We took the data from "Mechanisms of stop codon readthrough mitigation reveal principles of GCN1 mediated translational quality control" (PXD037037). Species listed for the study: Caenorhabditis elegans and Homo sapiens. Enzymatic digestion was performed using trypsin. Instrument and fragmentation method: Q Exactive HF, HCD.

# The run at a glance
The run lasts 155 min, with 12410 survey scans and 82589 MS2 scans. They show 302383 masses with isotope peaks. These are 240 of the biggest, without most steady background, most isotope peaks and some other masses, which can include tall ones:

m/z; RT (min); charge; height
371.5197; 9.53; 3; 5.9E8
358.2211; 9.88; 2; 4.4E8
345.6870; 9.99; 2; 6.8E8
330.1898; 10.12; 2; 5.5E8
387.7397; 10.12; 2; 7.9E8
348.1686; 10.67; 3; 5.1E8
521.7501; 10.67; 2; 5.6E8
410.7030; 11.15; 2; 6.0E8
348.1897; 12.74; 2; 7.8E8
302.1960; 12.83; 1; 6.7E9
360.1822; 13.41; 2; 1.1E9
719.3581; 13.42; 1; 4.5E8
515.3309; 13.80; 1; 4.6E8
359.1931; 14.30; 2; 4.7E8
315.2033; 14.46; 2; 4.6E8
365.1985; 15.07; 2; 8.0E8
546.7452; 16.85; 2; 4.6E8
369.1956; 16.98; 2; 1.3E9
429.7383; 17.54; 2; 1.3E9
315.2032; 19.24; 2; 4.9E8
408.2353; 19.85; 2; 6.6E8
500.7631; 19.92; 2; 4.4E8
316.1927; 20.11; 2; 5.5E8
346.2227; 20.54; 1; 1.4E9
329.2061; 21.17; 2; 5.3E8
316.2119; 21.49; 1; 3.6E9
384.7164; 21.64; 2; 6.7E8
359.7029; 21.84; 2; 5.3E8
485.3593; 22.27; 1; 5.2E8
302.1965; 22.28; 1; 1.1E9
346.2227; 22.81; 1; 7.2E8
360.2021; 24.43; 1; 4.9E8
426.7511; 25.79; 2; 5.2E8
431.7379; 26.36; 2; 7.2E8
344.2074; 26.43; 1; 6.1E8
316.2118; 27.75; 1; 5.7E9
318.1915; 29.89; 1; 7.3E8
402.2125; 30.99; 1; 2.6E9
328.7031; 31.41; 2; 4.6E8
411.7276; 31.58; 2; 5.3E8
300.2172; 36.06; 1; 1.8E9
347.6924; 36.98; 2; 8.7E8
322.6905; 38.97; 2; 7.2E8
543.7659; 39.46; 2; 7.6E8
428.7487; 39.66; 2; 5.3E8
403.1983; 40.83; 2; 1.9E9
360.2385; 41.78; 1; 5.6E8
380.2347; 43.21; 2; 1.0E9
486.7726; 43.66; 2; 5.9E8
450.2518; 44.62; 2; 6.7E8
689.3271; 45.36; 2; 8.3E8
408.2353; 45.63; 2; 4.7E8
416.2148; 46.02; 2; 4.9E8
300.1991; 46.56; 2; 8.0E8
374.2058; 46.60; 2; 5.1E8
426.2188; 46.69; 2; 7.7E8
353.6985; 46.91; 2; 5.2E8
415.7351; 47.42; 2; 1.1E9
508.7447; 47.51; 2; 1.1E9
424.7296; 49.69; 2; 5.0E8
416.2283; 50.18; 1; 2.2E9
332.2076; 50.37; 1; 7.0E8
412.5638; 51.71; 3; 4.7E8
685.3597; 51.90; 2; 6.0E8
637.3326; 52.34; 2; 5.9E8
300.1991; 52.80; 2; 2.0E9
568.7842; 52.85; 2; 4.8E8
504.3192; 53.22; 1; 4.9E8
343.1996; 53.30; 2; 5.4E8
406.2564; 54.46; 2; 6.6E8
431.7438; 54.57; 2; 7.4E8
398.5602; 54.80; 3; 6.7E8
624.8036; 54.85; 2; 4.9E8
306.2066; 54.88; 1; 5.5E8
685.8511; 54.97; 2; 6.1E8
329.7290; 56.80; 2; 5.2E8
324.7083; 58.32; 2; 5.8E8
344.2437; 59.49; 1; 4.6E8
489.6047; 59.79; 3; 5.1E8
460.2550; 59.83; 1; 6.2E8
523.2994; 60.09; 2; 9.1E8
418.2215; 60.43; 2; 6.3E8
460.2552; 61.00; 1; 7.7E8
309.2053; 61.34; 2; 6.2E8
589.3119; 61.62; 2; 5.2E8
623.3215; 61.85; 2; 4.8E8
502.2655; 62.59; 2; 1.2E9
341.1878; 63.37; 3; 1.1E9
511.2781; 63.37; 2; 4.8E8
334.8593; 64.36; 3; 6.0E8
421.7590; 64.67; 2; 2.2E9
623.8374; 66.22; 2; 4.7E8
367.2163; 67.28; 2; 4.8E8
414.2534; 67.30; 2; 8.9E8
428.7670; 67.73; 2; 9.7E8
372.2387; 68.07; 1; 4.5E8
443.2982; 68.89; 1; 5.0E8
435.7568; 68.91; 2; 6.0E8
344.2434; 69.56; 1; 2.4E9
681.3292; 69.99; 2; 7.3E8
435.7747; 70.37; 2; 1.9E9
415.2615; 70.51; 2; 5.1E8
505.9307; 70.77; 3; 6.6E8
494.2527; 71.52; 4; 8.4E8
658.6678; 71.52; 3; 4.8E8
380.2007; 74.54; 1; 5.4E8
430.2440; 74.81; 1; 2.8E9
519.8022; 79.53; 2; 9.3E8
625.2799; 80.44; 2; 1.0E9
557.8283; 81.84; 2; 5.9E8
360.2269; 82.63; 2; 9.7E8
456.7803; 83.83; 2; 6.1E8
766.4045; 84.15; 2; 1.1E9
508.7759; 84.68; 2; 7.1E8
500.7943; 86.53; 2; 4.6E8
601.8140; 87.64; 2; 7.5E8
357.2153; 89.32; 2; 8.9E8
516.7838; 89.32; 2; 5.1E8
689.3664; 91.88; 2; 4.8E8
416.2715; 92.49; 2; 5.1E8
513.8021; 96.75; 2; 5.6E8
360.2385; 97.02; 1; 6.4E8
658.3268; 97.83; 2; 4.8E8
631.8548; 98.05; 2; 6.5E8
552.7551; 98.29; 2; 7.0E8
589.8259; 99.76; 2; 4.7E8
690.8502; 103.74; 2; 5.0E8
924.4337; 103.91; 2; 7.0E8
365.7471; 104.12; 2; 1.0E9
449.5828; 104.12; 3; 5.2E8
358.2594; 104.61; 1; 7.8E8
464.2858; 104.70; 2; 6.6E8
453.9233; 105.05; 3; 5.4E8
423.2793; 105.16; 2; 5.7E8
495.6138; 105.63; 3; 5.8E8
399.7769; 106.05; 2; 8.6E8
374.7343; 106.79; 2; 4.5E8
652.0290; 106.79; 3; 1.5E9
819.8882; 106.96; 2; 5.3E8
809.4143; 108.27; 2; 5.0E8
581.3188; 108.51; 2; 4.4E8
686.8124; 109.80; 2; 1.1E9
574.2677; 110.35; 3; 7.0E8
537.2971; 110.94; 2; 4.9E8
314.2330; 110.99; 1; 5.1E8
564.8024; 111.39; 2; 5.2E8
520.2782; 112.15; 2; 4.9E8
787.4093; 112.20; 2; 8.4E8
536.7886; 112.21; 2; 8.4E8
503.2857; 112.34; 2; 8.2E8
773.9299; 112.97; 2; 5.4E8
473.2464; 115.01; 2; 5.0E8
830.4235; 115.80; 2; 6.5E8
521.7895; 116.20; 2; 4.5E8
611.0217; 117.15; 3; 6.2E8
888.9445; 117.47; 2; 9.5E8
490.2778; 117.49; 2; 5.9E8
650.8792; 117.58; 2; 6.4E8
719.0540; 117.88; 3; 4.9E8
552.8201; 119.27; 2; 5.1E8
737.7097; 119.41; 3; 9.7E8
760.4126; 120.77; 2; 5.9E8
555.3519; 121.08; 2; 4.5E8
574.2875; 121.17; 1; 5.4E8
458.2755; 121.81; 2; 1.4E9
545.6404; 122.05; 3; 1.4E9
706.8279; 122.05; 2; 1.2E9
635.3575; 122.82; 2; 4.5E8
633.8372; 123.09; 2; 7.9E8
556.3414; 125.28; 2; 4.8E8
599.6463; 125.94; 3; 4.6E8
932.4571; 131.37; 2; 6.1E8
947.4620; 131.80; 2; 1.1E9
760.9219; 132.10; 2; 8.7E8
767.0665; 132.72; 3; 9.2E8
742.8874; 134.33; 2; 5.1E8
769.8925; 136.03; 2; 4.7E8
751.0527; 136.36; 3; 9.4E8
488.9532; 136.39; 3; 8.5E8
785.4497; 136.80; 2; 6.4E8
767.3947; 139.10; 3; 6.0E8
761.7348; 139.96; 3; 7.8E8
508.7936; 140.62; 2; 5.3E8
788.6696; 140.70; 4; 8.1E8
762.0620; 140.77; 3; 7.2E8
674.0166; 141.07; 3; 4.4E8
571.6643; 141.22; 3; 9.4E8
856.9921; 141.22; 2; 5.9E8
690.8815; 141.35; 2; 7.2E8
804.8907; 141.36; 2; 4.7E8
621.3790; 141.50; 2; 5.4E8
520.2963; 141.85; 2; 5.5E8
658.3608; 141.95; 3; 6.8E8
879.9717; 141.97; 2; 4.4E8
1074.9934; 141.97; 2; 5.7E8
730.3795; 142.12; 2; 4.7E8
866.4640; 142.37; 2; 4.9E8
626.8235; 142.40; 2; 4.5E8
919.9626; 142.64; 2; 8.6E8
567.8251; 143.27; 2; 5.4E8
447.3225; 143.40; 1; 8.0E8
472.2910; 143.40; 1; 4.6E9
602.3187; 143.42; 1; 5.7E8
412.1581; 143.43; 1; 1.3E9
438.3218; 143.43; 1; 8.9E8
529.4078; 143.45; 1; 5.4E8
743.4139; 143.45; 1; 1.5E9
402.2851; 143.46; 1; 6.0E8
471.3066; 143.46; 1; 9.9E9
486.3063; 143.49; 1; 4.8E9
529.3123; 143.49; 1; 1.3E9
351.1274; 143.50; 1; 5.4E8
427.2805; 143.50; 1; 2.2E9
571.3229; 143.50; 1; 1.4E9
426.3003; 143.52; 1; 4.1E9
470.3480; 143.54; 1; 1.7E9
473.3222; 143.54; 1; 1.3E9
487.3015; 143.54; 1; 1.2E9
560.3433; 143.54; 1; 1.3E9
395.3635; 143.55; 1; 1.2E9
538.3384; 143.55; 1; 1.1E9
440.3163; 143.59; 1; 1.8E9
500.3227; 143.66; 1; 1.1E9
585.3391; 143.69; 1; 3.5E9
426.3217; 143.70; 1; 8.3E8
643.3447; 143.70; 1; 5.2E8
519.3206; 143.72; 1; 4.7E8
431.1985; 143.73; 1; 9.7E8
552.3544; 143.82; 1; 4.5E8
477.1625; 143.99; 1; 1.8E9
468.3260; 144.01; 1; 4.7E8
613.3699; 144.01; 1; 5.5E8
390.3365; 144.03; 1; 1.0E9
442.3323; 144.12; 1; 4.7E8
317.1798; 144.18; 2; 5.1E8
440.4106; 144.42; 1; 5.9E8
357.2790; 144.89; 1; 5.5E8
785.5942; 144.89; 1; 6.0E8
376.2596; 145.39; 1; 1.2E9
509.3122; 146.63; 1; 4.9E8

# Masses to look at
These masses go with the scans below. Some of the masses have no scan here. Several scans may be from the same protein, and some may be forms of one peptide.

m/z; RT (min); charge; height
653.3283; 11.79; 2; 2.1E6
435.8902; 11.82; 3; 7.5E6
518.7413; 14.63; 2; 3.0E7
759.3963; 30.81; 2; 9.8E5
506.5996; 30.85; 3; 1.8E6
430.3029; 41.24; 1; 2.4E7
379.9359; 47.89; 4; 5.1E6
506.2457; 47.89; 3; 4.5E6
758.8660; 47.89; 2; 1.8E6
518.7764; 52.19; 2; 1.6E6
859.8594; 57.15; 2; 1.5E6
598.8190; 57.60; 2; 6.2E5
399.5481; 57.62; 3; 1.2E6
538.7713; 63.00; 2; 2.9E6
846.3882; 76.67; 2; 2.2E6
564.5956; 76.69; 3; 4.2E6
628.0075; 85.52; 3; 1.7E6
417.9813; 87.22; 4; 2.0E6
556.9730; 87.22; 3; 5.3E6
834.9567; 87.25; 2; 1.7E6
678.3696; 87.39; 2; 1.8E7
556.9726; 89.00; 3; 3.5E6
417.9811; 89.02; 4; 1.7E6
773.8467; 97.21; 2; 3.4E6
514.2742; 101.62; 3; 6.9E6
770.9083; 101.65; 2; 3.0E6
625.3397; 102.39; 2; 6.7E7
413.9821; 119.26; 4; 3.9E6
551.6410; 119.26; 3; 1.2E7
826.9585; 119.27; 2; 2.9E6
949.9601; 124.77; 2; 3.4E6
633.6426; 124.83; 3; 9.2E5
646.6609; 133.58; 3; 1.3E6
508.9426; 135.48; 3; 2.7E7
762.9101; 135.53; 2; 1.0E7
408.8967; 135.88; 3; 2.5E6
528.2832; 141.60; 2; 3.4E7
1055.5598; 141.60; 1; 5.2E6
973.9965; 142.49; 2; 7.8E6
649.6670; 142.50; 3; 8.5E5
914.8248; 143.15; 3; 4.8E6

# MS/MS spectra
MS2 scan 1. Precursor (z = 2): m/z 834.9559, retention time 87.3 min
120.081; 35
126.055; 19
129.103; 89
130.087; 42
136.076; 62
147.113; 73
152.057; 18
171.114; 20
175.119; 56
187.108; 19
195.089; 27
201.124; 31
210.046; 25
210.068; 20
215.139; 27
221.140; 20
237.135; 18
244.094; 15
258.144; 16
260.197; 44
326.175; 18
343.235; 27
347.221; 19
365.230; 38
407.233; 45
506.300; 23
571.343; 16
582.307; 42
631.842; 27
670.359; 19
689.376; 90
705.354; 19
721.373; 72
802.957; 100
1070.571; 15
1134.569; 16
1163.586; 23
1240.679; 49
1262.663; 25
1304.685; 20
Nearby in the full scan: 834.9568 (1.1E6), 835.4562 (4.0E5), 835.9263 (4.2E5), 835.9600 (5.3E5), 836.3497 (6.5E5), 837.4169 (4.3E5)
Best candidate: KVHGLEQEIEVM[Oxidation]LK (99%)
Protein: Major sperm protein (vpr-1, O44782)
Ions assigned:
* 129.103 = y1-H2O
* 130.087 = y1-NH3
* 147.113 = y1
* 260.197 = y2
* 343.235 = y3-CH4SO
* 347.221 = b3-H2O
* 365.230 = b3
* 407.233 = y3
* 506.300 = y4
* 571.343 = y5-CH4SO
* 582.307 = b10++
* 631.842 = b11++
* 689.376 = y12-CH4SO++
* 705.354 = b12++
* 721.373 = y12++
* 802.957 = parent-CH4SO++
* 1070.571 = y9-CH4SO
* 1134.569 = y9
* 1240.679 = y11-CH4SO
* 1262.663 = b11
* 1304.685 = y11

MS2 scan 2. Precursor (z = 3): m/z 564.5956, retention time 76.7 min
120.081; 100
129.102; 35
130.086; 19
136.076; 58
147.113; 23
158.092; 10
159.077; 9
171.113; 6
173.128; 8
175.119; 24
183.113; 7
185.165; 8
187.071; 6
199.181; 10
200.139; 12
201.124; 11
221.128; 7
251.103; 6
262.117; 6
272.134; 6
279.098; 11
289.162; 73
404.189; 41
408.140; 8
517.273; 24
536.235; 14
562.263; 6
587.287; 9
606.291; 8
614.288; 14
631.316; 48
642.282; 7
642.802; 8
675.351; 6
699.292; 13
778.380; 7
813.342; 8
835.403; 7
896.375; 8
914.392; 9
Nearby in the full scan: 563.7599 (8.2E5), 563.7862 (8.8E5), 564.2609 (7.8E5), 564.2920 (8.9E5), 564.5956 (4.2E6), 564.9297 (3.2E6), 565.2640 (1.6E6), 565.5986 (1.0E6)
Best candidate: KYEDYNTFNIDGGR (99%)
Protein: Sphingosine-1-phosphate lyase (spl-1, Q9Y194)
Ions assigned:
* 120.081 = imm. F
* 136.076 = imm. Y
* 158.092 = y1-NH3
* 175.119 = y1
* 251.103 = int DY-CO
* 262.117 = int FN
* 272.134 = y3-NH3
* 279.098 = int DY
* 289.162 = y3
* 404.189 = y4
* 408.140 = int YED
* 517.273 = y5
* 536.235 = b4
* 614.288 = y6-NH3
* 631.316 = y6
* 699.292 = b5
* 778.380 = y7
* 813.342 = b6
* 896.375 = b7-H2O
* 914.392 = b7

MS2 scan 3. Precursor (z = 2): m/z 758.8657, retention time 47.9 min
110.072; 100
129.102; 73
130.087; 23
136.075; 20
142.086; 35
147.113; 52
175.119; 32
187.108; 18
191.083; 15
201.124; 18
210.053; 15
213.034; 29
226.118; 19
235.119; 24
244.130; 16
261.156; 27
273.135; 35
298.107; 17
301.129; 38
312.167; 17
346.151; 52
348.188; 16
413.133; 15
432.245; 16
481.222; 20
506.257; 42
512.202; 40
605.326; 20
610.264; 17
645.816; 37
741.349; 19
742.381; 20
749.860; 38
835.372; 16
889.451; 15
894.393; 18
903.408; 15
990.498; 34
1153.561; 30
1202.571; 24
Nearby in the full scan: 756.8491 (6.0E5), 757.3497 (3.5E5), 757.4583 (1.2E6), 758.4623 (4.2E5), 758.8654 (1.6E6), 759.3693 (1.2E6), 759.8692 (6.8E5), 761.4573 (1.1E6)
Best candidate: EPHYTFHVGTSNK (99%)
Protein: Nuclear protein localization protein 4 homolog 1 (npl-4.1, H2KYU6) (or a close relative)
Ions assigned:
* 110.072 = imm. H
* 129.102 = y1-H2O
* 130.087 = y1-NH3
* 136.075 = imm. Y
* 147.113 = y1
* 235.119 = int PH
* 244.130 = y2-NH3
* 261.156 = y2
* 273.135 = int HY-CO
* 301.129 = int HY
* 346.151 = b3-H2O
* 348.188 = y3
* 506.257 = y5
* 605.326 = y6
* 610.264 = b5-H2O
* 645.816 = y11++
* 742.381 = y7
* 749.860 = parent-H2O++
* 889.451 = y8
* 894.393 = b7-H2O
* 990.498 = y9
* 1153.561 = y10

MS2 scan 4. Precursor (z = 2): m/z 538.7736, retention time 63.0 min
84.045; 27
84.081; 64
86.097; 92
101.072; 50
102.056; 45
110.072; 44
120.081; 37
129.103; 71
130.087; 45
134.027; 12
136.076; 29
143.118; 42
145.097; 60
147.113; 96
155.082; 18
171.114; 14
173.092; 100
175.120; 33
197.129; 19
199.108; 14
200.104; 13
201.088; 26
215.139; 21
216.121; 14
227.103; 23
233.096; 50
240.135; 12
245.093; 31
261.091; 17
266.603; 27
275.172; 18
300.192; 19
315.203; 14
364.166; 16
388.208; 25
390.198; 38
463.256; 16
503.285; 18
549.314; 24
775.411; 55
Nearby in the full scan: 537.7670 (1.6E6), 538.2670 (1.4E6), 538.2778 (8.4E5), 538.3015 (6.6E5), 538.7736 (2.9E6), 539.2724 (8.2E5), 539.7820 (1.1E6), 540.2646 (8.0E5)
Best candidate: TAEPEFINR (99%)
Protein: Cation efflux protein cytoplasmic domain-containing protein (CELE_R02F11.3, Q5ZR77)
Ions assigned:
* 84.045 = imm. E-H2O
* 86.097 = imm. L/I
* 102.056 = imm. E
* 120.081 = imm. F
* 145.097 = a2
* 155.082 = b2-H2O
* 173.092 = b2
* 175.120 = y1
* 388.208 = y6++
* 549.314 = y4
* 775.411 = y6

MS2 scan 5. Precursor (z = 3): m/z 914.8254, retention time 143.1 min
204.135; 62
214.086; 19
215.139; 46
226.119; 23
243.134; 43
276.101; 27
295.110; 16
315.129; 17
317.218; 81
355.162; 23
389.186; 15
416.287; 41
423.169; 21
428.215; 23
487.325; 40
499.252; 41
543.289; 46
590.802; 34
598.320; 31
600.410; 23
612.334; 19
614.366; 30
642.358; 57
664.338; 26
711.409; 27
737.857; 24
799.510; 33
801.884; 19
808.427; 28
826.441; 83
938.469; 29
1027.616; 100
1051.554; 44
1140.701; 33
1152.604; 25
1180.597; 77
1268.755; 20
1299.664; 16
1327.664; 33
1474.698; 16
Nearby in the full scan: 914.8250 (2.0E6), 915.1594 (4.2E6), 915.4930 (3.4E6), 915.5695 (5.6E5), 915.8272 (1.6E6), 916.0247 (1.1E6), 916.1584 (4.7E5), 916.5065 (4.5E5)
Best candidate: IESGRVPSPQEFM[Oxidation]QLIDAQLAVLGK (99%)
Protein: Thioredoxin reductase-like selenoprotein T homolog selt-1.1 (selt-1.1, Q9U3N5)
Ions assigned:
* 204.135 = y2
* 215.139 = a2
* 226.119 = int PQ
* 243.134 = b2
* 276.101 = int M[Oxidation]Q
* 295.110 = int FM[Oxidation]
* 315.129 = int DAQ
* 317.218 = y3
* 355.162 = int PQE
* 389.186 = int M[Oxidation]QL
* 416.287 = y4
* 423.169 = int FM[Oxidation]Q
* 428.215 = int IDAQ
* 487.325 = y5
* 543.289 = b5
* 590.802 = b11++
* 600.410 = y6
* 614.366 = a6
* 642.358 = b6
* 664.338 = b12++
* 737.857 = b13++
* 799.510 = y8
* 801.884 = b14++
* 808.427 = b8-H2O
* 826.441 = b8
* 1027.616 = y10
* 1051.554 = b10
* 1140.701 = y11
* 1152.604 = a11
* 1180.597 = b11
* 1268.755 = y12
* 1299.664 = a12
* 1327.664 = b12
* 1474.698 = b13

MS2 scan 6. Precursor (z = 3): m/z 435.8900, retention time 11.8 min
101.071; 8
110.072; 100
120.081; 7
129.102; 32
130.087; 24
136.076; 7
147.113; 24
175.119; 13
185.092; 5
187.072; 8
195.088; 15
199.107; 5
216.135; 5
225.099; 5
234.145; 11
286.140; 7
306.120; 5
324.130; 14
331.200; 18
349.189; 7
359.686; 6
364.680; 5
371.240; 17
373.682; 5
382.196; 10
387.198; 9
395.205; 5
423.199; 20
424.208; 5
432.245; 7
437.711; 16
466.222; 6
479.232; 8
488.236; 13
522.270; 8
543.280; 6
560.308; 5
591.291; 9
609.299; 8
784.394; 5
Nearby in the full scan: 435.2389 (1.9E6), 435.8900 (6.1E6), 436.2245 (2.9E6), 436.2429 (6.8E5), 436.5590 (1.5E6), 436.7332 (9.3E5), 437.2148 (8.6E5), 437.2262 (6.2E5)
Best candidate: HGEVVSHQTPSK (99%)
Protein: Nucleoporin NUP35 (npp-19, Q09601)
Ions assigned:
* 101.071 = imm. Q
* 110.072 = imm. H
* 129.102 = y1-H2O
* 130.087 = y1-NH3
* 147.113 = y1
* 185.092 = int PS
* 187.072 = int GE
* 195.088 = b2
* 199.107 = int TP
* 216.135 = y2-H2O
* 225.099 = int SH
* 234.145 = y2
* 286.140 = int GEV
* 306.120 = b3-H2O
* 324.130 = b3
* 331.200 = y3
* 349.189 = y6++
* 364.680 = b7-H2O++
* 373.682 = b7++
* 395.205 = a4
* 423.199 = b4
* 432.245 = y4
* 437.711 = b8++
* 479.232 = b9-H2O++
* 488.236 = b9++
* 522.270 = b5
* 543.280 = y5-NH3
* 560.308 = y5
* 591.291 = b6-H2O
* 609.299 = b6
* 784.394 = y7

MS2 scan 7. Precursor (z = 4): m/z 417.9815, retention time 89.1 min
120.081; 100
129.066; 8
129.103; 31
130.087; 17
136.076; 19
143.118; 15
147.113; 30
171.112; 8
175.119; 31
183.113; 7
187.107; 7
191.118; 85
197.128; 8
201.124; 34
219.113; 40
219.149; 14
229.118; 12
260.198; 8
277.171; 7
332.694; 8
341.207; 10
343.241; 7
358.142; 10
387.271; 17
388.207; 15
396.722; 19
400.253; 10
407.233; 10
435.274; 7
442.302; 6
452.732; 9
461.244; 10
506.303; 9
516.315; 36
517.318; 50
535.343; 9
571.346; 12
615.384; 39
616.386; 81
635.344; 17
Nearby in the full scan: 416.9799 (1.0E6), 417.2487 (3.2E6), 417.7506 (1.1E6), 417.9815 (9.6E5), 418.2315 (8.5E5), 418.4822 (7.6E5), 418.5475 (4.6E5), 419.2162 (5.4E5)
Same neutral mass as scan 1, in a different charge state, but 2 min later. The peaks in common include scan 1's y1, y2, y3 and y4.
Best candidate: KVHGLEQEIEVM[Oxidation]LK (99%)
Protein: Major sperm protein (vpr-1, O44782)
Ions assigned:
* 129.103 = y1-H2O
* 130.087 = y1-NH3
* 147.113 = y1
* 260.198 = y2
* 332.694 = b6++
* 388.207 = b7-NH3++
* 396.722 = b7++
* 407.233 = y3
* 442.302 = y4-CH4SO
* 452.732 = b8-NH3++
* 461.244 = b8++
* 506.303 = y4
* 571.346 = y5-CH4SO
* 635.344 = y5

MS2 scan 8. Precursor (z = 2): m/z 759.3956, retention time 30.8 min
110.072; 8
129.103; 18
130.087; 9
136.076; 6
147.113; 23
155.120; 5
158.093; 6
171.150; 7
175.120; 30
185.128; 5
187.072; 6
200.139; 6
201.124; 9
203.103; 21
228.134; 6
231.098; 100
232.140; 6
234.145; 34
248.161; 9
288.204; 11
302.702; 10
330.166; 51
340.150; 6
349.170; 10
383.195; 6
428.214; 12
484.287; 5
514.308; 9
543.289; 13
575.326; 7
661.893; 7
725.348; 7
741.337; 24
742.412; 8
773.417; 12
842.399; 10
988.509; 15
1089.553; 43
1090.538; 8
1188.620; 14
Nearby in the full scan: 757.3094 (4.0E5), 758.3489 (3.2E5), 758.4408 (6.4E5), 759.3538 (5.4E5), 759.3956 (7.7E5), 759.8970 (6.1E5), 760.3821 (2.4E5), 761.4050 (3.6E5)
Best candidate: TEVVTSQTSTHVTK (99%)
Protein: Transmembrane cell adhesion receptor mua-3 (mua-3, P34576)
Ions assigned:
* 110.072 = imm. H
* 129.103 = y1-H2O
* 130.087 = y1-NH3
* 147.113 = y1
* 201.124 = int VT
* 203.103 = a2
* 231.098 = b2
* 248.161 = y2
* 330.166 = b3
* 484.287 = y4
* 773.417 = y7
* 988.509 = y9
* 1089.553 = y10
* 1188.620 = y11

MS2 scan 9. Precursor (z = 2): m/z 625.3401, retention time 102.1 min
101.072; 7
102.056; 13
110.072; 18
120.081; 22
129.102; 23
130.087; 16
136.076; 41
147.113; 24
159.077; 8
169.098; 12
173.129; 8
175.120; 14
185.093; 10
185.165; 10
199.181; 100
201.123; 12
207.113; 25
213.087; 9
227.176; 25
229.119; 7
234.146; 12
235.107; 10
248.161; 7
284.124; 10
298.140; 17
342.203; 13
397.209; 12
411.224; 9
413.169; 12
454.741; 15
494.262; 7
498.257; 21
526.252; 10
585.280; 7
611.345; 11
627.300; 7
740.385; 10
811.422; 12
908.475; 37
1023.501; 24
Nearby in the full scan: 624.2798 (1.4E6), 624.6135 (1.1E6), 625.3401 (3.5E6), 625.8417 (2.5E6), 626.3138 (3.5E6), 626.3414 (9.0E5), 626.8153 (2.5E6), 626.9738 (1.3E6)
Best candidate: IIDPAELTYSK (99%)
Protein: Major sperm protein (vpr-1, O44782)
Ions assigned:
* 102.056 = imm. E
* 129.102 = y1-H2O
* 130.087 = y1-NH3
* 136.076 = imm. Y
* 147.113 = y1
* 169.098 = int PA
* 185.093 = int DP-CO
* 199.181 = a2
* 201.123 = int ID-CO
* 213.087 = int DP
* 227.176 = b2
* 229.119 = int ID
* 234.146 = y2
* 284.124 = int DPA
* 298.140 = int PAE
* 342.203 = b3
* 397.209 = y3
* 411.224 = int PAEL
* 413.169 = int DPAE
* 454.741 = y8++
* 498.257 = y4
* 611.345 = y5
* 740.385 = y6
* 811.422 = y7
* 908.475 = y8
* 1023.501 = y9

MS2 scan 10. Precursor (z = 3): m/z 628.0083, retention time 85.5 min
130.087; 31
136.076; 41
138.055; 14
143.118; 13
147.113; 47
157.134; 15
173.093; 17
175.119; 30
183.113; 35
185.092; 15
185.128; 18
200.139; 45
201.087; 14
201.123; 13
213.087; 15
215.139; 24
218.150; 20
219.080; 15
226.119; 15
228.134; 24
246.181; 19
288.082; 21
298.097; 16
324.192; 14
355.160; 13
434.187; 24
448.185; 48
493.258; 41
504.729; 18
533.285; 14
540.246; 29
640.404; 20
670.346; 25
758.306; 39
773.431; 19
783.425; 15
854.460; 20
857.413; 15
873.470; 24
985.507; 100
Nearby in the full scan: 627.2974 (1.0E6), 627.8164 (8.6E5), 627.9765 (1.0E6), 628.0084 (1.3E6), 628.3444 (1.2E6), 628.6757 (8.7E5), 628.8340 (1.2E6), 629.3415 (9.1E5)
Best candidate: QVIAEATALPDNNELRK (70%); alternatively anything else (30%)
Protein: Branchpoint-bridging protein (sfa-1, G5EF97), if the peptide is right
Ions assigned:
* 130.087 = y1-NH3
* 147.113 = y1
* 200.139 = a2
* 228.134 = b2
* 324.192 = b3-NH3
* 493.258 = y8++
* 773.431 = y6
* 985.507 = y8

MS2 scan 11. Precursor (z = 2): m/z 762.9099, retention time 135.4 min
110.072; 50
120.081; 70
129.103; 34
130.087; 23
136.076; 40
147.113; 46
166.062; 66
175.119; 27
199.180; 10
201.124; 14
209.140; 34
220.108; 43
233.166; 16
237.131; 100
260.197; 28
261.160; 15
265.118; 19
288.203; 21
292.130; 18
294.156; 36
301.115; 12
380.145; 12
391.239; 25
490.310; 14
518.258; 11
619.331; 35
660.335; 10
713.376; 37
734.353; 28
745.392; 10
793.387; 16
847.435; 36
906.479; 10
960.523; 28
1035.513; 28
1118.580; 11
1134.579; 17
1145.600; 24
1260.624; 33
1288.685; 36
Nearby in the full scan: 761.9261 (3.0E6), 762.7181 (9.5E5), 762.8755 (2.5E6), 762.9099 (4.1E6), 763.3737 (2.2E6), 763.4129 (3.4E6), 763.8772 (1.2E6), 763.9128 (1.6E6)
Best candidate: VHGLEQEIEVMLK (99%)
Protein: Major sperm protein (vpr-1, O44782)
Ions assigned:
* 110.072 = imm. H
* 129.103 = y1-H2O
* 130.087 = y1-NH3
* 147.113 = y1
* 209.140 = a2
* 260.197 = y2
* 294.156 = b3
* 391.239 = y3
* 490.310 = y4
* 518.258 = b9++
* 713.376 = y12++
* 793.387 = b7
* 906.479 = b8
* 1035.513 = b9
* 1118.580 = y9
* 1134.579 = b10
* 1288.685 = y11

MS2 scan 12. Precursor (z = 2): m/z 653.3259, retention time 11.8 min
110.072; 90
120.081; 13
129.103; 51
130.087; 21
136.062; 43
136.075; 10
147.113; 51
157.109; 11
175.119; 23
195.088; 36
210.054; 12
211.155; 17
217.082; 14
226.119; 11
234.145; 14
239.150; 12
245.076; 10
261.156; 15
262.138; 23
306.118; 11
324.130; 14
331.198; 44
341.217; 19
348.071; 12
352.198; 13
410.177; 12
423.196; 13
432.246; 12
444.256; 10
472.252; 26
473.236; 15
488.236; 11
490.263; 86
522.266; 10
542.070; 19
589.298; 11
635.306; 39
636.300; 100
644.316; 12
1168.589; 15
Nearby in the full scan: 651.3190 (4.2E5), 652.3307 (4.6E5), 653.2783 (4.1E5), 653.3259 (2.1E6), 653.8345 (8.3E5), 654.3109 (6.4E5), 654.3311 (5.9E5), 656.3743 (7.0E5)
The same neutral mass as scan 6, in a different charge state and at about the same time. Recurring here: scan 6's b3, b4, b5, b9++, y1, y2, y3 and y4.
Best candidate: HGEVVSHQTPSK (90%)
Protein: Nucleoporin NUP35 (npp-19, Q09601)
Ions assigned:
* 110.072 = imm. H
* 129.103 = y1-H2O
* 130.087 = y1-NH3
* 147.113 = y1
* 195.088 = b2
* 234.145 = y2
* 306.118 = b3-H2O
* 324.130 = b3
* 331.198 = y3
* 423.196 = b4
* 432.246 = y4
* 488.236 = b9++
* 522.266 = b5
* 1168.589 = y11

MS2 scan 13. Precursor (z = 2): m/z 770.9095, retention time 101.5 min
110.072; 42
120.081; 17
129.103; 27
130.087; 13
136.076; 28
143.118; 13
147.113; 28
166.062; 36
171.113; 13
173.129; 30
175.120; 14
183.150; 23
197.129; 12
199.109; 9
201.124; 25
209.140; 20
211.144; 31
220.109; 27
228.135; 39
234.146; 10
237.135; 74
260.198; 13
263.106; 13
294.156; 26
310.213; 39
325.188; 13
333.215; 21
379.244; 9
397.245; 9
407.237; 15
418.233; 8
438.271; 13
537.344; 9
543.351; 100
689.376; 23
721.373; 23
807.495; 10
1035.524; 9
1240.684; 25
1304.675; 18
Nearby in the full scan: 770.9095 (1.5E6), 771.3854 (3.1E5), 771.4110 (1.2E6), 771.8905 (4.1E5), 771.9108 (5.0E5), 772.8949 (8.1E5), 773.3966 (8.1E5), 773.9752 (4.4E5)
Against scan 11, the neutral mass is about 16.00 Da heavier. Recurring here: that scan's b3, b9, y1 and y2. Shifted by that mass, divided by the ion's charge: that scan's y11 to 1304.675, y12++ to 721.373.
Best candidate: VHGLEQEIEVM[Oxidation]LK (99%)
Protein: Major sperm protein (vpr-1, O44782)
Ions assigned:
* 110.072 = imm. H
* 129.103 = y1-H2O
* 130.087 = y1-NH3
* 147.113 = y1
* 209.140 = a2
* 237.135 = b2
* 260.198 = y2
* 294.156 = b3
* 379.244 = a4
* 407.237 = b4
* 689.376 = y12-CH4SO++
* 721.373 = y12++
* 1035.524 = b9
* 1240.684 = y11-CH4SO
* 1304.675 = y11

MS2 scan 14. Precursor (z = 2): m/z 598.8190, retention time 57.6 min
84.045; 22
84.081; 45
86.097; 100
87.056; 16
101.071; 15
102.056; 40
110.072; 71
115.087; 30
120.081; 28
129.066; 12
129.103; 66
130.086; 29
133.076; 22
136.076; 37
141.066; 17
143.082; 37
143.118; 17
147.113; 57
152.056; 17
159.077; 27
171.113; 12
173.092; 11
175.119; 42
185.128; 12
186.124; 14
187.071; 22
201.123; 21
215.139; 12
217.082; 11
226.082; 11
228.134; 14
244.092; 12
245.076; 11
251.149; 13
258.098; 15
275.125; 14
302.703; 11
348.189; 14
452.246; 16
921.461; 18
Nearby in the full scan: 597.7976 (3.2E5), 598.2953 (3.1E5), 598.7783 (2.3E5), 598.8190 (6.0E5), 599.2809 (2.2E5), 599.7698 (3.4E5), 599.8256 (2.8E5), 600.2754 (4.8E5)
Best candidate: AAEDVLHINSK (90%)
Protein: E3 SUMO-protein ligase NSE2 (CELE_ZK1248.11, Q23420)
Ions assigned:
* 84.045 = imm. E-H2O
* 84.081 = imm. K-NH3
* 86.097 = imm. L/I
* 87.056 = imm. N
* 102.056 = imm. E
* 110.072 = imm. H
* 115.087 = a2
* 129.103 = y1-H2O
* 130.086 = y1-NH3
* 143.082 = b2
* 147.113 = y1
* 348.189 = y3

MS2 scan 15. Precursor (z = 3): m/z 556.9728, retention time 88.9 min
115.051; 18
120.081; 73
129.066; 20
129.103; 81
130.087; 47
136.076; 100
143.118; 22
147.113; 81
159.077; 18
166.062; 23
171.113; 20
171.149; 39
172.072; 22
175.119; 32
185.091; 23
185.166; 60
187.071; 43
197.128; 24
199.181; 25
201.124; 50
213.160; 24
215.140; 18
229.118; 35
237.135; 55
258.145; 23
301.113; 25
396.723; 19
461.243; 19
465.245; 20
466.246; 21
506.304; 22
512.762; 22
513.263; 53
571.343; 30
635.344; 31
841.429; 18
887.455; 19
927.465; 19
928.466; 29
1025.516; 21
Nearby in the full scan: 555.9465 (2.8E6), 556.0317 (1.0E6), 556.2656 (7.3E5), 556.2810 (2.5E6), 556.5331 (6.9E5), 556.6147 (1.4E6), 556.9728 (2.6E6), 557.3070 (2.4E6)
The same neutral mass as scan 7, in a different charge state and at about the same time. Recurring here: that scan's b7++, b8++, y1, y4 and y5.
Best candidate: KVHGLEQEIEVM[Oxidation]LK (90%)
Protein: Major sperm protein (vpr-1, O44782)
Ions assigned:
* 129.103 = y1-H2O
* 130.087 = y1-NH3
* 147.113 = y1
* 396.723 = b7++
* 461.243 = b8++
* 506.304 = y4
* 571.343 = y5-CH4SO
* 635.344 = y5

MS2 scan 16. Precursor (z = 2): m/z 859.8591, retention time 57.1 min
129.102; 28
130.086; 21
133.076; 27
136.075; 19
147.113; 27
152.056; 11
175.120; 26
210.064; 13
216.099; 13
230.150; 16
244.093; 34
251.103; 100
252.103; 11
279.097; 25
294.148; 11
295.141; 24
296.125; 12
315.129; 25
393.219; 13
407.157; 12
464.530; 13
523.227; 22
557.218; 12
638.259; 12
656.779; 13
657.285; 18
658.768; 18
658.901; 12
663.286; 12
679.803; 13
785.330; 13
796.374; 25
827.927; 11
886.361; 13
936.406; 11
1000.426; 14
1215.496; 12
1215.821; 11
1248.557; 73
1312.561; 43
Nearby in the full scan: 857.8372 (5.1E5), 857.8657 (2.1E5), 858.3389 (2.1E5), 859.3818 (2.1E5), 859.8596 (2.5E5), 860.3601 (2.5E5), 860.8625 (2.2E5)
Best candidate: DYQPSQNTFDM[Oxidation]NSR (99%)
Protein: Splicing factor U2AF 65 kDa subunit (uaf-1, P90978)
Ions assigned:
* 136.075 = imm. Y
* 175.120 = y1
* 251.103 = a2
* 279.097 = b2
* 407.157 = b3
* 523.227 = y4
* 638.259 = y5
* 656.779 = y11++
* 657.285 = y11++ 13C
* 785.330 = y6
* 886.361 = y7
* 1000.426 = y8
* 1215.496 = y10
* 1248.557 = y11-CH4SO
* 1312.561 = y11

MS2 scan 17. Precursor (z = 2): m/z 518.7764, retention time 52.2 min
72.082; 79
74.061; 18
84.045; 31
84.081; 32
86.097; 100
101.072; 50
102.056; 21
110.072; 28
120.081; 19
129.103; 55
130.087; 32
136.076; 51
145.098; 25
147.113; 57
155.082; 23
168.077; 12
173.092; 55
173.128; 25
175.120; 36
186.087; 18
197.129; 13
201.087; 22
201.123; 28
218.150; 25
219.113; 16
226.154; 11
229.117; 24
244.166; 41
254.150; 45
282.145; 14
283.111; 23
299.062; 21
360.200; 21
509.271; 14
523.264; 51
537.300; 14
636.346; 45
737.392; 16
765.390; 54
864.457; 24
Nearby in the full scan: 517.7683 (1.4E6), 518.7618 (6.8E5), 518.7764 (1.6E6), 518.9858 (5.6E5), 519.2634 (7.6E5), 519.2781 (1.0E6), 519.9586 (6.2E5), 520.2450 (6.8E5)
Best candidate: ATVEIYGQR (99%)
Protein: Anillin-like protein 1 (ani-1, Q9XTT4)
Ions assigned:
* 72.082 = imm. V
* 74.061 = imm. T
* 84.045 = imm. E-H2O
* 86.097 = imm. L/I
* 101.072 = imm. Q
* 102.056 = imm. E
* 136.076 = imm. Y
* 145.098 = a2
* 155.082 = b2-H2O
* 173.092 = b2
* 173.128 = int TV-CO
* 175.120 = y1
* 186.087 = int GQ
* 201.123 = int TV
* 229.117 = int VE
* 244.166 = a3
* 254.150 = b3-H2O
* 360.200 = y3
* 523.264 = y4
* 636.346 = y5
* 765.390 = y6
* 864.457 = y7

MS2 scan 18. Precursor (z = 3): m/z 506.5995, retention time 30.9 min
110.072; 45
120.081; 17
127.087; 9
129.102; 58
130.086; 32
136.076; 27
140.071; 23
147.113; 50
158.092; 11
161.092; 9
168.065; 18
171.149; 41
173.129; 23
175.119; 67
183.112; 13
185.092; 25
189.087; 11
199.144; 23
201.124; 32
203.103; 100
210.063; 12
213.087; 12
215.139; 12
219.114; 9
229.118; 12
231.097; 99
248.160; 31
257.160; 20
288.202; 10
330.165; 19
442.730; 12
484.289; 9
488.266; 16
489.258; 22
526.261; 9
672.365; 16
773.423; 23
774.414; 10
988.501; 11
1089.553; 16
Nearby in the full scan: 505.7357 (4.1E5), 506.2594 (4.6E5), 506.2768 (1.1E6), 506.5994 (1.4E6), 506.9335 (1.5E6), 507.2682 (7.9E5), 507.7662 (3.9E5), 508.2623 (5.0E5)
The same neutral mass as scan 8, in a different charge state and at about the same time. The peaks in common include that scan's b2, b3, y1, y2, y4, y7, y9 and y10.
Best candidate: TEVVTSQTSTHVTK (99%)
Protein: Transmembrane cell adhesion receptor mua-3 (mua-3, P34576)
Ions assigned:
* 110.072 = imm. H
* 129.102 = y1-H2O
* 130.086 = y1-NH3
* 147.113 = y1
* 161.092 = int TS-CO
* 171.149 = int VV-CO
* 173.129 = int VT-CO
* 183.112 = int VT-H2O
* 189.087 = int TS
* 199.144 = int VV
* 201.124 = int VT
* 203.103 = a2
* 213.087 = b2-H2O
* 229.118 = int EV
* 231.097 = b2
* 248.160 = y2
* 330.165 = b3
* 442.730 = y8-NH3++
* 484.289 = y4
* 672.365 = y6
* 773.423 = y7
* 988.501 = y9
* 1089.553 = y10

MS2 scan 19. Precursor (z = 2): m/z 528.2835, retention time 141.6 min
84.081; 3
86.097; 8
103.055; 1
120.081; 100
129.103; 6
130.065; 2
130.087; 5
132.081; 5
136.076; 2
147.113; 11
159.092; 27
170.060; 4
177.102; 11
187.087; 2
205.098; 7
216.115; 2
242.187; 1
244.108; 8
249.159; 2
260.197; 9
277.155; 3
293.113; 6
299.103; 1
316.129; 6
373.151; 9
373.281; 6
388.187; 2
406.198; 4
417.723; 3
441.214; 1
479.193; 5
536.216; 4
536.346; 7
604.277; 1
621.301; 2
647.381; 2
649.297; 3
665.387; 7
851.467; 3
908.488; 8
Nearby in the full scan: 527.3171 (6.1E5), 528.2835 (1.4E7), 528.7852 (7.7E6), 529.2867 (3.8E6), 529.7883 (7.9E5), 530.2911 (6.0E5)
Best candidate: FGWEYLLK (99%)
Protein: Succinate dehydrogenase cytochrome b560 subunit, mitochondrial (mev-1, P41956)
Ions assigned:
* 84.081 = imm. K-NH3
* 86.097 = imm. L/I
* 120.081 = imm. F
* 129.103 = y1-H2O
* 130.087 = y1-NH3
* 136.076 = imm. Y
* 147.113 = y1
* 159.092 = imm. W
* 177.102 = a2
* 187.087 = b2-H2O
* 205.098 = b2
* 216.115 = int GW-CO
* 242.187 = y2-H2O
* 244.108 = int GW
* 249.159 = int YL-CO
* 260.197 = y2
* 277.155 = int YL
* 293.113 = int EY
* 316.129 = int WE
* 373.151 = int GWE
* 373.281 = y3
* 388.187 = int EYL-H2O
* 406.198 = int EYL
* 417.723 = y6-NH3++
* 479.193 = int WEY
* 536.216 = int GWEY
* 536.346 = y4
* 647.381 = y5-H2O
* 665.387 = y5
* 851.467 = y6
* 908.488 = y7

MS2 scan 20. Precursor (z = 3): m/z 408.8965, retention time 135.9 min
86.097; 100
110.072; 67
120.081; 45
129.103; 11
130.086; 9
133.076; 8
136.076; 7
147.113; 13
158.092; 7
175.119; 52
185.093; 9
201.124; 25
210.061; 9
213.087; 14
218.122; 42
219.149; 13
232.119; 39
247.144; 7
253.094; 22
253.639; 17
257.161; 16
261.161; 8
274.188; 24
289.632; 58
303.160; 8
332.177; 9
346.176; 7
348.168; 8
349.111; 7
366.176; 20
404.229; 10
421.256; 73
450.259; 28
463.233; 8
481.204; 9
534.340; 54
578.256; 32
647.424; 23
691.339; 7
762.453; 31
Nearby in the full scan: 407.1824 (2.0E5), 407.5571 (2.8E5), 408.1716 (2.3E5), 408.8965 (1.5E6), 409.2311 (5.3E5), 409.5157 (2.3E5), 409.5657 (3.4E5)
Best candidate: PDLHDLLFVR (99%)
Protein: Conserved regulator of innate immunity protein 3 (cri-3, Q21018)
Ions assigned:
* 86.097 = imm. L/I
* 110.072 = imm. H
* 120.081 = imm. F
* 158.092 = y1-NH3
* 175.119 = y1
* 185.093 = a2
* 213.087 = b2
* 219.149 = int FV-CO
* 232.119 = b4++
* 247.144 = int FV
* 253.094 = int HD
* 257.161 = y2-NH3
* 261.161 = int LF
* 274.188 = y2
* 289.632 = b5++
* 346.176 = b6++
* 366.176 = int DLH
* 404.229 = y3-NH3
* 421.256 = y3
* 450.259 = y7++
* 463.233 = b4
* 481.204 = int DLHD
* 534.340 = y4
* 578.256 = b5
* 647.424 = y5
* 691.339 = b6
* 762.453 = y6

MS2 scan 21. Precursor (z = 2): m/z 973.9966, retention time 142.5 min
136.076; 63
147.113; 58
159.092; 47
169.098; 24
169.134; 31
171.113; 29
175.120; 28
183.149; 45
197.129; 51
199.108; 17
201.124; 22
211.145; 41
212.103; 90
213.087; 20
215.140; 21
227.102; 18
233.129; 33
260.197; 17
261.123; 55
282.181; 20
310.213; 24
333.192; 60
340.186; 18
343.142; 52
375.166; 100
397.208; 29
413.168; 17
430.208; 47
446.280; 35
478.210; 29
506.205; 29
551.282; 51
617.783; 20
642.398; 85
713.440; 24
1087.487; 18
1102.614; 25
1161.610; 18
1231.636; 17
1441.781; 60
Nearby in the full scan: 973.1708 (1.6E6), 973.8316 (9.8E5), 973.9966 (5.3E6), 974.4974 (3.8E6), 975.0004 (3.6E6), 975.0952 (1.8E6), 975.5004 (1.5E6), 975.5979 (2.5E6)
Best candidate: YPNMPIEGANFAPVLWK (99%)
Protein: Thioredoxin reductase-like selenoprotein T homolog selt-1.1 (selt-1.1, Q9U3N5)
Ions assigned:
* 136.076 = imm. Y
* 147.113 = y1
* 159.092 = imm. W
* 169.098 = int AP
* 169.134 = int PV-CO
* 183.149 = int PI-CO
* 197.129 = int PV
* 211.145 = int PI
* 212.103 = int PN
* 233.129 = a2
* 261.123 = b2
* 310.213 = int PVL
* 333.192 = y2
* 340.186 = int PIE
* 343.142 = int PNM
* 375.166 = b3
* 397.208 = int PIEG
* 430.208 = int NFAP
* 446.280 = y3
* 478.210 = a4
* 506.205 = b4
* 642.398 = y5
* 713.440 = y6
* 1087.487 = b10
* 1102.614 = y10
* 1231.636 = y11
* 1441.781 = y13

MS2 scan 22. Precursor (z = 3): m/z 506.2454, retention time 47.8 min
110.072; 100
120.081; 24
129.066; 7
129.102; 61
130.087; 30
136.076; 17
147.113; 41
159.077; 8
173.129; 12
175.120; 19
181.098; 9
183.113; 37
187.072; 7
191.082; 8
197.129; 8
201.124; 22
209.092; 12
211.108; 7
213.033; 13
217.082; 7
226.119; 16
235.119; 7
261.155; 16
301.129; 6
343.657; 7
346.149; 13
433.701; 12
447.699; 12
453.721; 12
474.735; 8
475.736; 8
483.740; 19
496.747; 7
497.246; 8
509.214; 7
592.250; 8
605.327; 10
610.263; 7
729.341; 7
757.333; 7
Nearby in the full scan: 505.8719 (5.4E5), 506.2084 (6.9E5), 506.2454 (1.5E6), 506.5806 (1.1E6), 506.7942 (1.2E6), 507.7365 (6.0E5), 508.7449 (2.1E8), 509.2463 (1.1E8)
The same neutral mass as scan 3, in a different charge state and at about the same time. The peaks in common include that scan's y1, y2 and y6.
Best candidate: EPHYTFHVGTSNK (90%)
Protein: Nuclear protein localization protein 4 homolog 1 (npl-4.1, H2KYU6) (or a close relative)
Ions assigned:
* 110.072 = imm. H
* 120.081 = imm. F
* 129.102 = y1-H2O
* 130.087 = y1-NH3
* 136.076 = imm. Y
* 147.113 = y1
* 159.077 = int GT
* 209.092 = b2-H2O
* 235.119 = int PH
* 261.155 = y2
* 301.129 = int HY
* 346.149 = b3-H2O
* 447.699 = b7-H2O++
* 509.214 = b4-H2O
* 605.327 = y6
* 610.263 = b5-H2O
* 757.333 = b6-H2O

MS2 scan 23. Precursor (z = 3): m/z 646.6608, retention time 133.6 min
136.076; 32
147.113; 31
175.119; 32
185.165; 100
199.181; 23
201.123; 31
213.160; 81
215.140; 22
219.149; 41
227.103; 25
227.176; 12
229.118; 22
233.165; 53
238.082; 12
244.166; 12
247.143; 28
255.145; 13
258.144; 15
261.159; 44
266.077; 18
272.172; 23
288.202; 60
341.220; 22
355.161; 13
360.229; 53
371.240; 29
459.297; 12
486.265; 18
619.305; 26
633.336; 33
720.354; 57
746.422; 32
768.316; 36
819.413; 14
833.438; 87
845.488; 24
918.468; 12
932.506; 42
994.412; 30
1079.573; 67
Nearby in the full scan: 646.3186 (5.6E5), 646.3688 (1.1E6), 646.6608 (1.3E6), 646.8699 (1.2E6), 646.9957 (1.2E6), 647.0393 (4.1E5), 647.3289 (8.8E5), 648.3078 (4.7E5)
Best candidate: HIDGTDEPEVVIFDVPR (99%)
Protein: Cation efflux protein cytoplasmic domain-containing protein (CELE_R02F11.3, Q5ZR77)
Ions assigned:
* 175.119 = y1
* 255.145 = y2-NH3
* 272.172 = y2
* 360.229 = int VIF
* 371.240 = y3
* 459.297 = int VVIF
* 486.265 = y4
* 633.336 = y5
* 746.422 = y6
* 768.316 = b7
* 845.488 = y7
* 994.412 = b9

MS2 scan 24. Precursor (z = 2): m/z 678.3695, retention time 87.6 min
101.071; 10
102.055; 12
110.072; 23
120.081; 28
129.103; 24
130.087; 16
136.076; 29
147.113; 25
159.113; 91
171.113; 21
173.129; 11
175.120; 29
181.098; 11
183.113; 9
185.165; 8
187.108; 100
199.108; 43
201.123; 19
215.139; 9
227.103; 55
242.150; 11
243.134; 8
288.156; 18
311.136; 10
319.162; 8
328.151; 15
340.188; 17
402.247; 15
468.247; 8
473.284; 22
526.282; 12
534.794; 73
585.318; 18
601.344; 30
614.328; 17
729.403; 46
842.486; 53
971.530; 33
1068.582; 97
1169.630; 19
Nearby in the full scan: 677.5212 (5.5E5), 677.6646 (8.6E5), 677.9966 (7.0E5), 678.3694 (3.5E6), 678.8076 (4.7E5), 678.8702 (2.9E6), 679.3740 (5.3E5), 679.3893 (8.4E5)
Best candidate: SVTPELQQALNR (99%)
Protein: Conserved regulator of innate immunity protein 3 (cri-3, Q21018)
Ions assigned:
* 101.071 = imm. Q
* 102.055 = imm. E
* 159.113 = a2
* 171.113 = int TP-CO
* 173.129 = int VT-CO
* 175.120 = y1
* 181.098 = int TP-H2O
* 183.113 = int VT-H2O
* 187.108 = b2
* 199.108 = int TP
* 201.123 = int VT
* 215.139 = int EL-CO
* 227.103 = int PE
* 242.150 = int LQ
* 243.134 = int EL
* 288.156 = b3
* 328.151 = int TPE
* 340.188 = int PEL
* 402.247 = y3
* 468.247 = int PELQ
* 473.284 = y4
* 526.282 = y9-NH3++
* 534.794 = y9++
* 585.318 = y10++
* 601.344 = y5
* 729.403 = y6
* 842.486 = y7
* 971.530 = y8
* 1068.582 = y9
* 1169.630 = y10

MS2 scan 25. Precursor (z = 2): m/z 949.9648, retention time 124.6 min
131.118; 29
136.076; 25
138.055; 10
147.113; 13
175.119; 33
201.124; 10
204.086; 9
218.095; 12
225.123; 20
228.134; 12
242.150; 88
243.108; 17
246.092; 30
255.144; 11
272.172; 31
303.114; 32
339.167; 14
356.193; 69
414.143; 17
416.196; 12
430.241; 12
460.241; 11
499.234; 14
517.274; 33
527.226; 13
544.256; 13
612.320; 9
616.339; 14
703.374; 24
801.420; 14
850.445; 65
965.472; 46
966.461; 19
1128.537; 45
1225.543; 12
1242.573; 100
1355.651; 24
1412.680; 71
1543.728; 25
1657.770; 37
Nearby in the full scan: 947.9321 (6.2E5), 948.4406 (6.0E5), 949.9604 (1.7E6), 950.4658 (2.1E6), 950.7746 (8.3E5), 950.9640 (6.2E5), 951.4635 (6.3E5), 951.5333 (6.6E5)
Best candidate: LQNMGINYDFSVSGTPR (90%)
Protein: RRM domain-containing protein (nifk-1, Q22135)
Ions assigned:
* 136.076 = imm. Y
* 175.119 = y1
* 218.095 = int NM-CO
* 225.123 = b2-NH3
* 228.134 = int IN
* 242.150 = b2
* 243.108 = int QN
* 246.092 = int NM
* 255.144 = y2-NH3
* 272.172 = y2
* 303.114 = int NMG
* 339.167 = b3-NH3
* 356.193 = b3
* 416.196 = int NMGI
* 430.241 = y4
* 517.274 = y5
* 527.226 = b5-NH3
* 544.256 = b5
* 616.339 = y6
* 703.374 = y7
* 850.445 = y8
* 965.472 = y9
* 1128.537 = y10
* 1225.543 = y11-NH3
* 1242.573 = y11
* 1355.651 = y12
* 1412.680 = y13
* 1543.728 = y14
* 1657.770 = y15

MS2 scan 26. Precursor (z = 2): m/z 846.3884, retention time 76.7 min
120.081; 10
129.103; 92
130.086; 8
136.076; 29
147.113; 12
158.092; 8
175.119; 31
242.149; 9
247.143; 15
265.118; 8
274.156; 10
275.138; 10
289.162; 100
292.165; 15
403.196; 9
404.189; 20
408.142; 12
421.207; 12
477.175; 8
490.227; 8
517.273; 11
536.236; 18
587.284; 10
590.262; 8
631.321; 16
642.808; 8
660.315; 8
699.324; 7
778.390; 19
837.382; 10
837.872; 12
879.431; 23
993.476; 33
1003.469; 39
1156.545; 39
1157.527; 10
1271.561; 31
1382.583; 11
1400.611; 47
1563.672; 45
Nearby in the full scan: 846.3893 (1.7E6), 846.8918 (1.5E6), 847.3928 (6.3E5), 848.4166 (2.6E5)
Same neutral mass as scan 2, in a different charge state and at about the same time. The peaks in common include scan 2's b4, y1, y3, y4, y5, y6 and y7.
Best candidate: KYEDYNTFNIDGGR (99%)
Protein: Sphingosine-1-phosphate lyase (spl-1, Q9Y194)
Ions assigned:
* 120.081 = imm. F
* 136.076 = imm. Y
* 158.092 = y1-NH3
* 175.119 = y1
* 274.156 = b2-H2O
* 275.138 = b2-NH3
* 289.162 = y3
* 292.165 = b2
* 403.196 = b3-H2O
* 404.189 = y4
* 408.142 = int YED
* 421.207 = b3
* 490.227 = int FNID
* 517.273 = y5
* 536.236 = b4
* 631.321 = y6
* 778.390 = y7
* 837.382 = parent-H2O++
* 837.872 = parent-NH3++
* 879.431 = y8
* 993.476 = y9
* 1156.545 = y10
* 1271.561 = y11
* 1382.583 = y12-H2O
* 1400.611 = y12
* 1563.672 = y13

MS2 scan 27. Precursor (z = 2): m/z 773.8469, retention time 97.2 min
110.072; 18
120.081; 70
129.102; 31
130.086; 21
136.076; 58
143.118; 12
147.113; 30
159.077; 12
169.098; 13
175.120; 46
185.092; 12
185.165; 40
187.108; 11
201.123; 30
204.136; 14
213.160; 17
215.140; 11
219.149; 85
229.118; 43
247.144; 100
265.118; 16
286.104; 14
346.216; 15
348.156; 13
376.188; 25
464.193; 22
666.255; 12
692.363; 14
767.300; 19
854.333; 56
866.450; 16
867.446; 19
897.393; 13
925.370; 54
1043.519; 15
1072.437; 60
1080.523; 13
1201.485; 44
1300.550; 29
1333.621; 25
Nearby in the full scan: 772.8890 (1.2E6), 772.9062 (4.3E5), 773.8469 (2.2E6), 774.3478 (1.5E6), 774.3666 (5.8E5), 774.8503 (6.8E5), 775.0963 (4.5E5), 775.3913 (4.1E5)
Best candidate: VFVEFASTSDC[Carbamidomethyl]Q[Deamidated]R (99%)
Protein: Splicing factor U2AF 65 kDa subunit (uaf-1, P90978)
Ions assigned:
* 120.081 = imm. F
* 159.077 = int AS
* 175.120 = y1
* 201.123 = int VE-CO
* 219.149 = a2
* 229.118 = int VE
* 247.144 = b2
* 346.216 = b3
* 348.156 = int EFA
* 376.188 = int FVE
* 464.193 = y3
* 666.255 = y5
* 767.300 = y6
* 854.333 = y7
* 925.370 = y8
* 1072.437 = y9
* 1201.485 = y10
* 1300.550 = y11

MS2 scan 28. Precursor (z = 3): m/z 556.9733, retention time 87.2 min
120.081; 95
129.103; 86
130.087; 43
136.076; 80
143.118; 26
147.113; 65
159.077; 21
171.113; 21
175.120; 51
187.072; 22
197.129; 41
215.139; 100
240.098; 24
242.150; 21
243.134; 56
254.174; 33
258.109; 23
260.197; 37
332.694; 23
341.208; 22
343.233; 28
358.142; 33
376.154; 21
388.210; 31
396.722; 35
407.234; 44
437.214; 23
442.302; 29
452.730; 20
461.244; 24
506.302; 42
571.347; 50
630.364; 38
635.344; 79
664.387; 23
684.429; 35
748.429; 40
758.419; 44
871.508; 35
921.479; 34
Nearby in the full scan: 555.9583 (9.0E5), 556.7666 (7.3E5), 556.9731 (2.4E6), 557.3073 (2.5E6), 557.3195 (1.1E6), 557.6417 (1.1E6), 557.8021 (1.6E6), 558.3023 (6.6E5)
The same neutral mass as scan 1, in a different charge state and at about the same time. Recurring here: scan 1's y1, y2, y3 and y4.
Best candidate: KVHGLEQEIEVM[Oxidation]LK (99%)
Protein: Major sperm protein (vpr-1, O44782)
Ions assigned:
* 129.103 = y1-H2O
* 130.087 = y1-NH3
* 147.113 = y1
* 260.197 = y2
* 332.694 = b6++
* 343.233 = y3-CH4SO
* 358.142 = int EVM[Oxidation]-H2O
* 376.154 = int EVM[Oxidation]
* 388.210 = b7-NH3++
* 396.722 = b7++
* 407.234 = y3
* 437.214 = int HGLE
* 442.302 = y4-CH4SO
* 452.730 = b8-NH3++
* 461.244 = b8++
* 506.302 = y4
* 571.347 = y5-CH4SO
* 635.344 = y5
* 684.429 = y6-CH4SO
* 748.429 = y6
* 921.479 = b8

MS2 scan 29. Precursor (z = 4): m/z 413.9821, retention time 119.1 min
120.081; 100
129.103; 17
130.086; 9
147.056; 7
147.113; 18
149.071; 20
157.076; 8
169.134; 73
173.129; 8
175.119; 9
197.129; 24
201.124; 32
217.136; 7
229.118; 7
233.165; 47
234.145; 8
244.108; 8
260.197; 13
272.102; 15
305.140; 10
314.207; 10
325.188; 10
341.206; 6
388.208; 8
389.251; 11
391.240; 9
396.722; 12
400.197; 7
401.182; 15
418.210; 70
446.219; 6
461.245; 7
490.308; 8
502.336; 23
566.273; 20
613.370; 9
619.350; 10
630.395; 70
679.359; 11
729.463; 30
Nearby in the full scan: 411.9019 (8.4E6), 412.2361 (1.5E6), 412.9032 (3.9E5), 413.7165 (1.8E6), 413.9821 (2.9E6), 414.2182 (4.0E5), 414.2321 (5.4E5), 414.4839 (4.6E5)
Against scan 15, this peptide measures about 16.00 Da lighter. The peaks in common include scan 15's b7++, b8++ and y1. Shifted by that mass: scan 15's y4 to 490.308, y5 to 619.350.
Best candidate: KVHGLEQEIEVMLK (90%)
Protein: Major sperm protein (vpr-1, O44782)
Ions assigned:
* 129.103 = y1-H2O
* 130.086 = y1-NH3
* 147.113 = y1
* 260.197 = y2
* 388.208 = b7-NH3++
* 391.240 = y3
* 396.722 = b7++
* 461.245 = b8++
* 490.308 = y4
* 619.350 = y5

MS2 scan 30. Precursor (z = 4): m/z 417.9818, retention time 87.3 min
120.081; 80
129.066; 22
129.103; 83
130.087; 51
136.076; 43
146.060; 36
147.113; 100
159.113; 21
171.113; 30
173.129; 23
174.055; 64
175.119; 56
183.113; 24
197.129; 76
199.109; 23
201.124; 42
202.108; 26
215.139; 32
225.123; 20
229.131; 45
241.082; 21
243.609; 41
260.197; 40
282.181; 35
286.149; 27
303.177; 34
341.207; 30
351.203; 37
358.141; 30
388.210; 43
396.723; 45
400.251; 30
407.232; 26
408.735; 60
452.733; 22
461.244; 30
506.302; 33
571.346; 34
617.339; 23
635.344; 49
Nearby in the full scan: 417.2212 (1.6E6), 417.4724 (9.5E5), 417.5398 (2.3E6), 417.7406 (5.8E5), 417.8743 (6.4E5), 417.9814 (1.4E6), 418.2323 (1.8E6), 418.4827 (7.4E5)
Same neutral mass as scan 28, in a different charge state and at about the same time. The peaks in common include scan 28's b7++, b8++, y1, y2, y3, y4 and y5.
Best candidate: KVHGLEQEIEVM[Oxidation]LK (99%)
Protein: Major sperm protein (vpr-1, O44782)
Ions assigned:
* 129.103 = y1-H2O
* 130.087 = y1-NH3
* 147.113 = y1
* 260.197 = y2
* 388.210 = b7-NH3++
* 396.723 = b7++
* 407.232 = y3
* 452.733 = b8-NH3++
* 461.244 = b8++
* 506.302 = y4
* 571.346 = y5-CH4SO
* 617.339 = y5-H2O
* 635.344 = y5

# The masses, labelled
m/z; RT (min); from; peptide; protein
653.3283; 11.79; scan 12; HGEVVSHQTPSK; npp-19
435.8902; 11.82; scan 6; HGEVVSHQTPSK; npp-19
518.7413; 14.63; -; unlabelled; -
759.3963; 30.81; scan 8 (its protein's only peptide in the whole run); TEVVTSQTSTHVTK; mua-3 (rests on one peptide)
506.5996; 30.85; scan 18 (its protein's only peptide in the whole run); TEVVTSQTSTHVTK; mua-3 (rests on one peptide)
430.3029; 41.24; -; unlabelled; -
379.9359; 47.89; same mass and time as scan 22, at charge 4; EPHYTFHVGTSNK; npl-4.1 (or a close relative)
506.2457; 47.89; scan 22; EPHYTFHVGTSNK; npl-4.1 (or a close relative)
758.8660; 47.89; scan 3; EPHYTFHVGTSNK; npl-4.1 (or a close relative)
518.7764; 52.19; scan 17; ATVEIYGQR; ani-1
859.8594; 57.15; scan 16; DYQPSQNTFDM[Oxidation]NSR; uaf-1
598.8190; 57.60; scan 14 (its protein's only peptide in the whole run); AAEDVLHINSK; E3 SUMO-protein ligase NSE2 (Q23420) (rests on one peptide)
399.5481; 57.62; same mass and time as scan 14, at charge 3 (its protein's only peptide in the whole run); AAEDVLHINSK; E3 SUMO-protein ligase NSE2 (Q23420) (rests on one peptide)
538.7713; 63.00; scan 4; TAEPEFINR; Cation efflux protein cytoplasmic domain-containing protein (Q5ZR77)
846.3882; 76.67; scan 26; KYEDYNTFNIDGGR; spl-1
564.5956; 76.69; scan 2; KYEDYNTFNIDGGR; spl-1
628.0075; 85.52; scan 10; QVIAEATALPDNNELRK (uncertain); sfa-1, if the peptide is right
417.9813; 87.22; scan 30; KVHGLEQEIEVM[Oxidation]LK; vpr-1
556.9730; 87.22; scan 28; KVHGLEQEIEVM[Oxidation]LK; vpr-1
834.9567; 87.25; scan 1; KVHGLEQEIEVM[Oxidation]LK; vpr-1
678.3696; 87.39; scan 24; SVTPELQQALNR; cri-3
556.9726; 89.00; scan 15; KVHGLEQEIEVM[Oxidation]LK; vpr-1
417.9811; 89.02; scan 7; KVHGLEQEIEVM[Oxidation]LK; vpr-1
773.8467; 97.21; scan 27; VFVEFASTSDC[Carbamidomethyl]Q[Deamidated]R; uaf-1
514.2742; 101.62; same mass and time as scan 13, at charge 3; VHGLEQEIEVM[Oxidation]LK; vpr-1
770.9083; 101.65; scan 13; VHGLEQEIEVM[Oxidation]LK; vpr-1
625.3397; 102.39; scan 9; IIDPAELTYSK; vpr-1
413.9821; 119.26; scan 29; KVHGLEQEIEVMLK; vpr-1
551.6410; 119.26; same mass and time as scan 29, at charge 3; KVHGLEQEIEVMLK; vpr-1
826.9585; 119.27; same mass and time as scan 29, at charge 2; KVHGLEQEIEVMLK; vpr-1
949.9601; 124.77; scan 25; LQNMGINYDFSVSGTPR; nifk-1
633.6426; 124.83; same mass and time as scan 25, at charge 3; LQNMGINYDFSVSGTPR; nifk-1
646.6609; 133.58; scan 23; HIDGTDEPEVVIFDVPR; Cation efflux protein cytoplasmic domain-containing protein (Q5ZR77)
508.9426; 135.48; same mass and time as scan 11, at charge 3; VHGLEQEIEVMLK; vpr-1
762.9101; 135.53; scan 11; VHGLEQEIEVMLK; vpr-1
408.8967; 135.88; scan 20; PDLHDLLFVR; cri-3
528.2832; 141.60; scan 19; FGWEYLLK; mev-1
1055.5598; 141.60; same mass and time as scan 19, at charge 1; FGWEYLLK; mev-1
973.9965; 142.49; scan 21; YPNMPIEGANFAPVLWK; selt-1.1
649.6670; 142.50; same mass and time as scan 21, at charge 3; YPNMPIEGANFAPVLWK; selt-1.1
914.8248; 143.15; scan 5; IESGRVPSPQEFM[Oxidation]QLIDAQLAVLGK; selt-1.1

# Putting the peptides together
- Scans 1, 7, 9, 11, 13, 15, 28, 29 and 30: 3 peptides of Major sperm protein (vpr-1, O44782). These scans cover residues 109-119 and 190-203 of its 245 residues.
- Scans 4 and 23: 2 peptides of Cation efflux protein cytoplasmic domain-containing protein (CELE_R02F11.3, Q5ZR77). These scans cover residues 144-160 and 398-406 of its 489 residues.
- Scans 5 and 21: 2 peptides of Thioredoxin reductase-like selenoprotein T homolog selt-1.1 (selt-1.1, Q9U3N5). These scans cover residues 112-128 and 208-232 of its 247 residues.
- Scans 16 and 27: 2 peptides of Splicing factor U2AF 65 kDa subunit (uaf-1, P90978). These scans cover residues 266-279 and 454-466 of its 496 residues.
- Scans 20 and 24: 2 peptides of Conserved regulator of innate immunity protein 3 (cri-3, Q21018). These scans cover residues 37-48 and 187-196 of its 236 residues.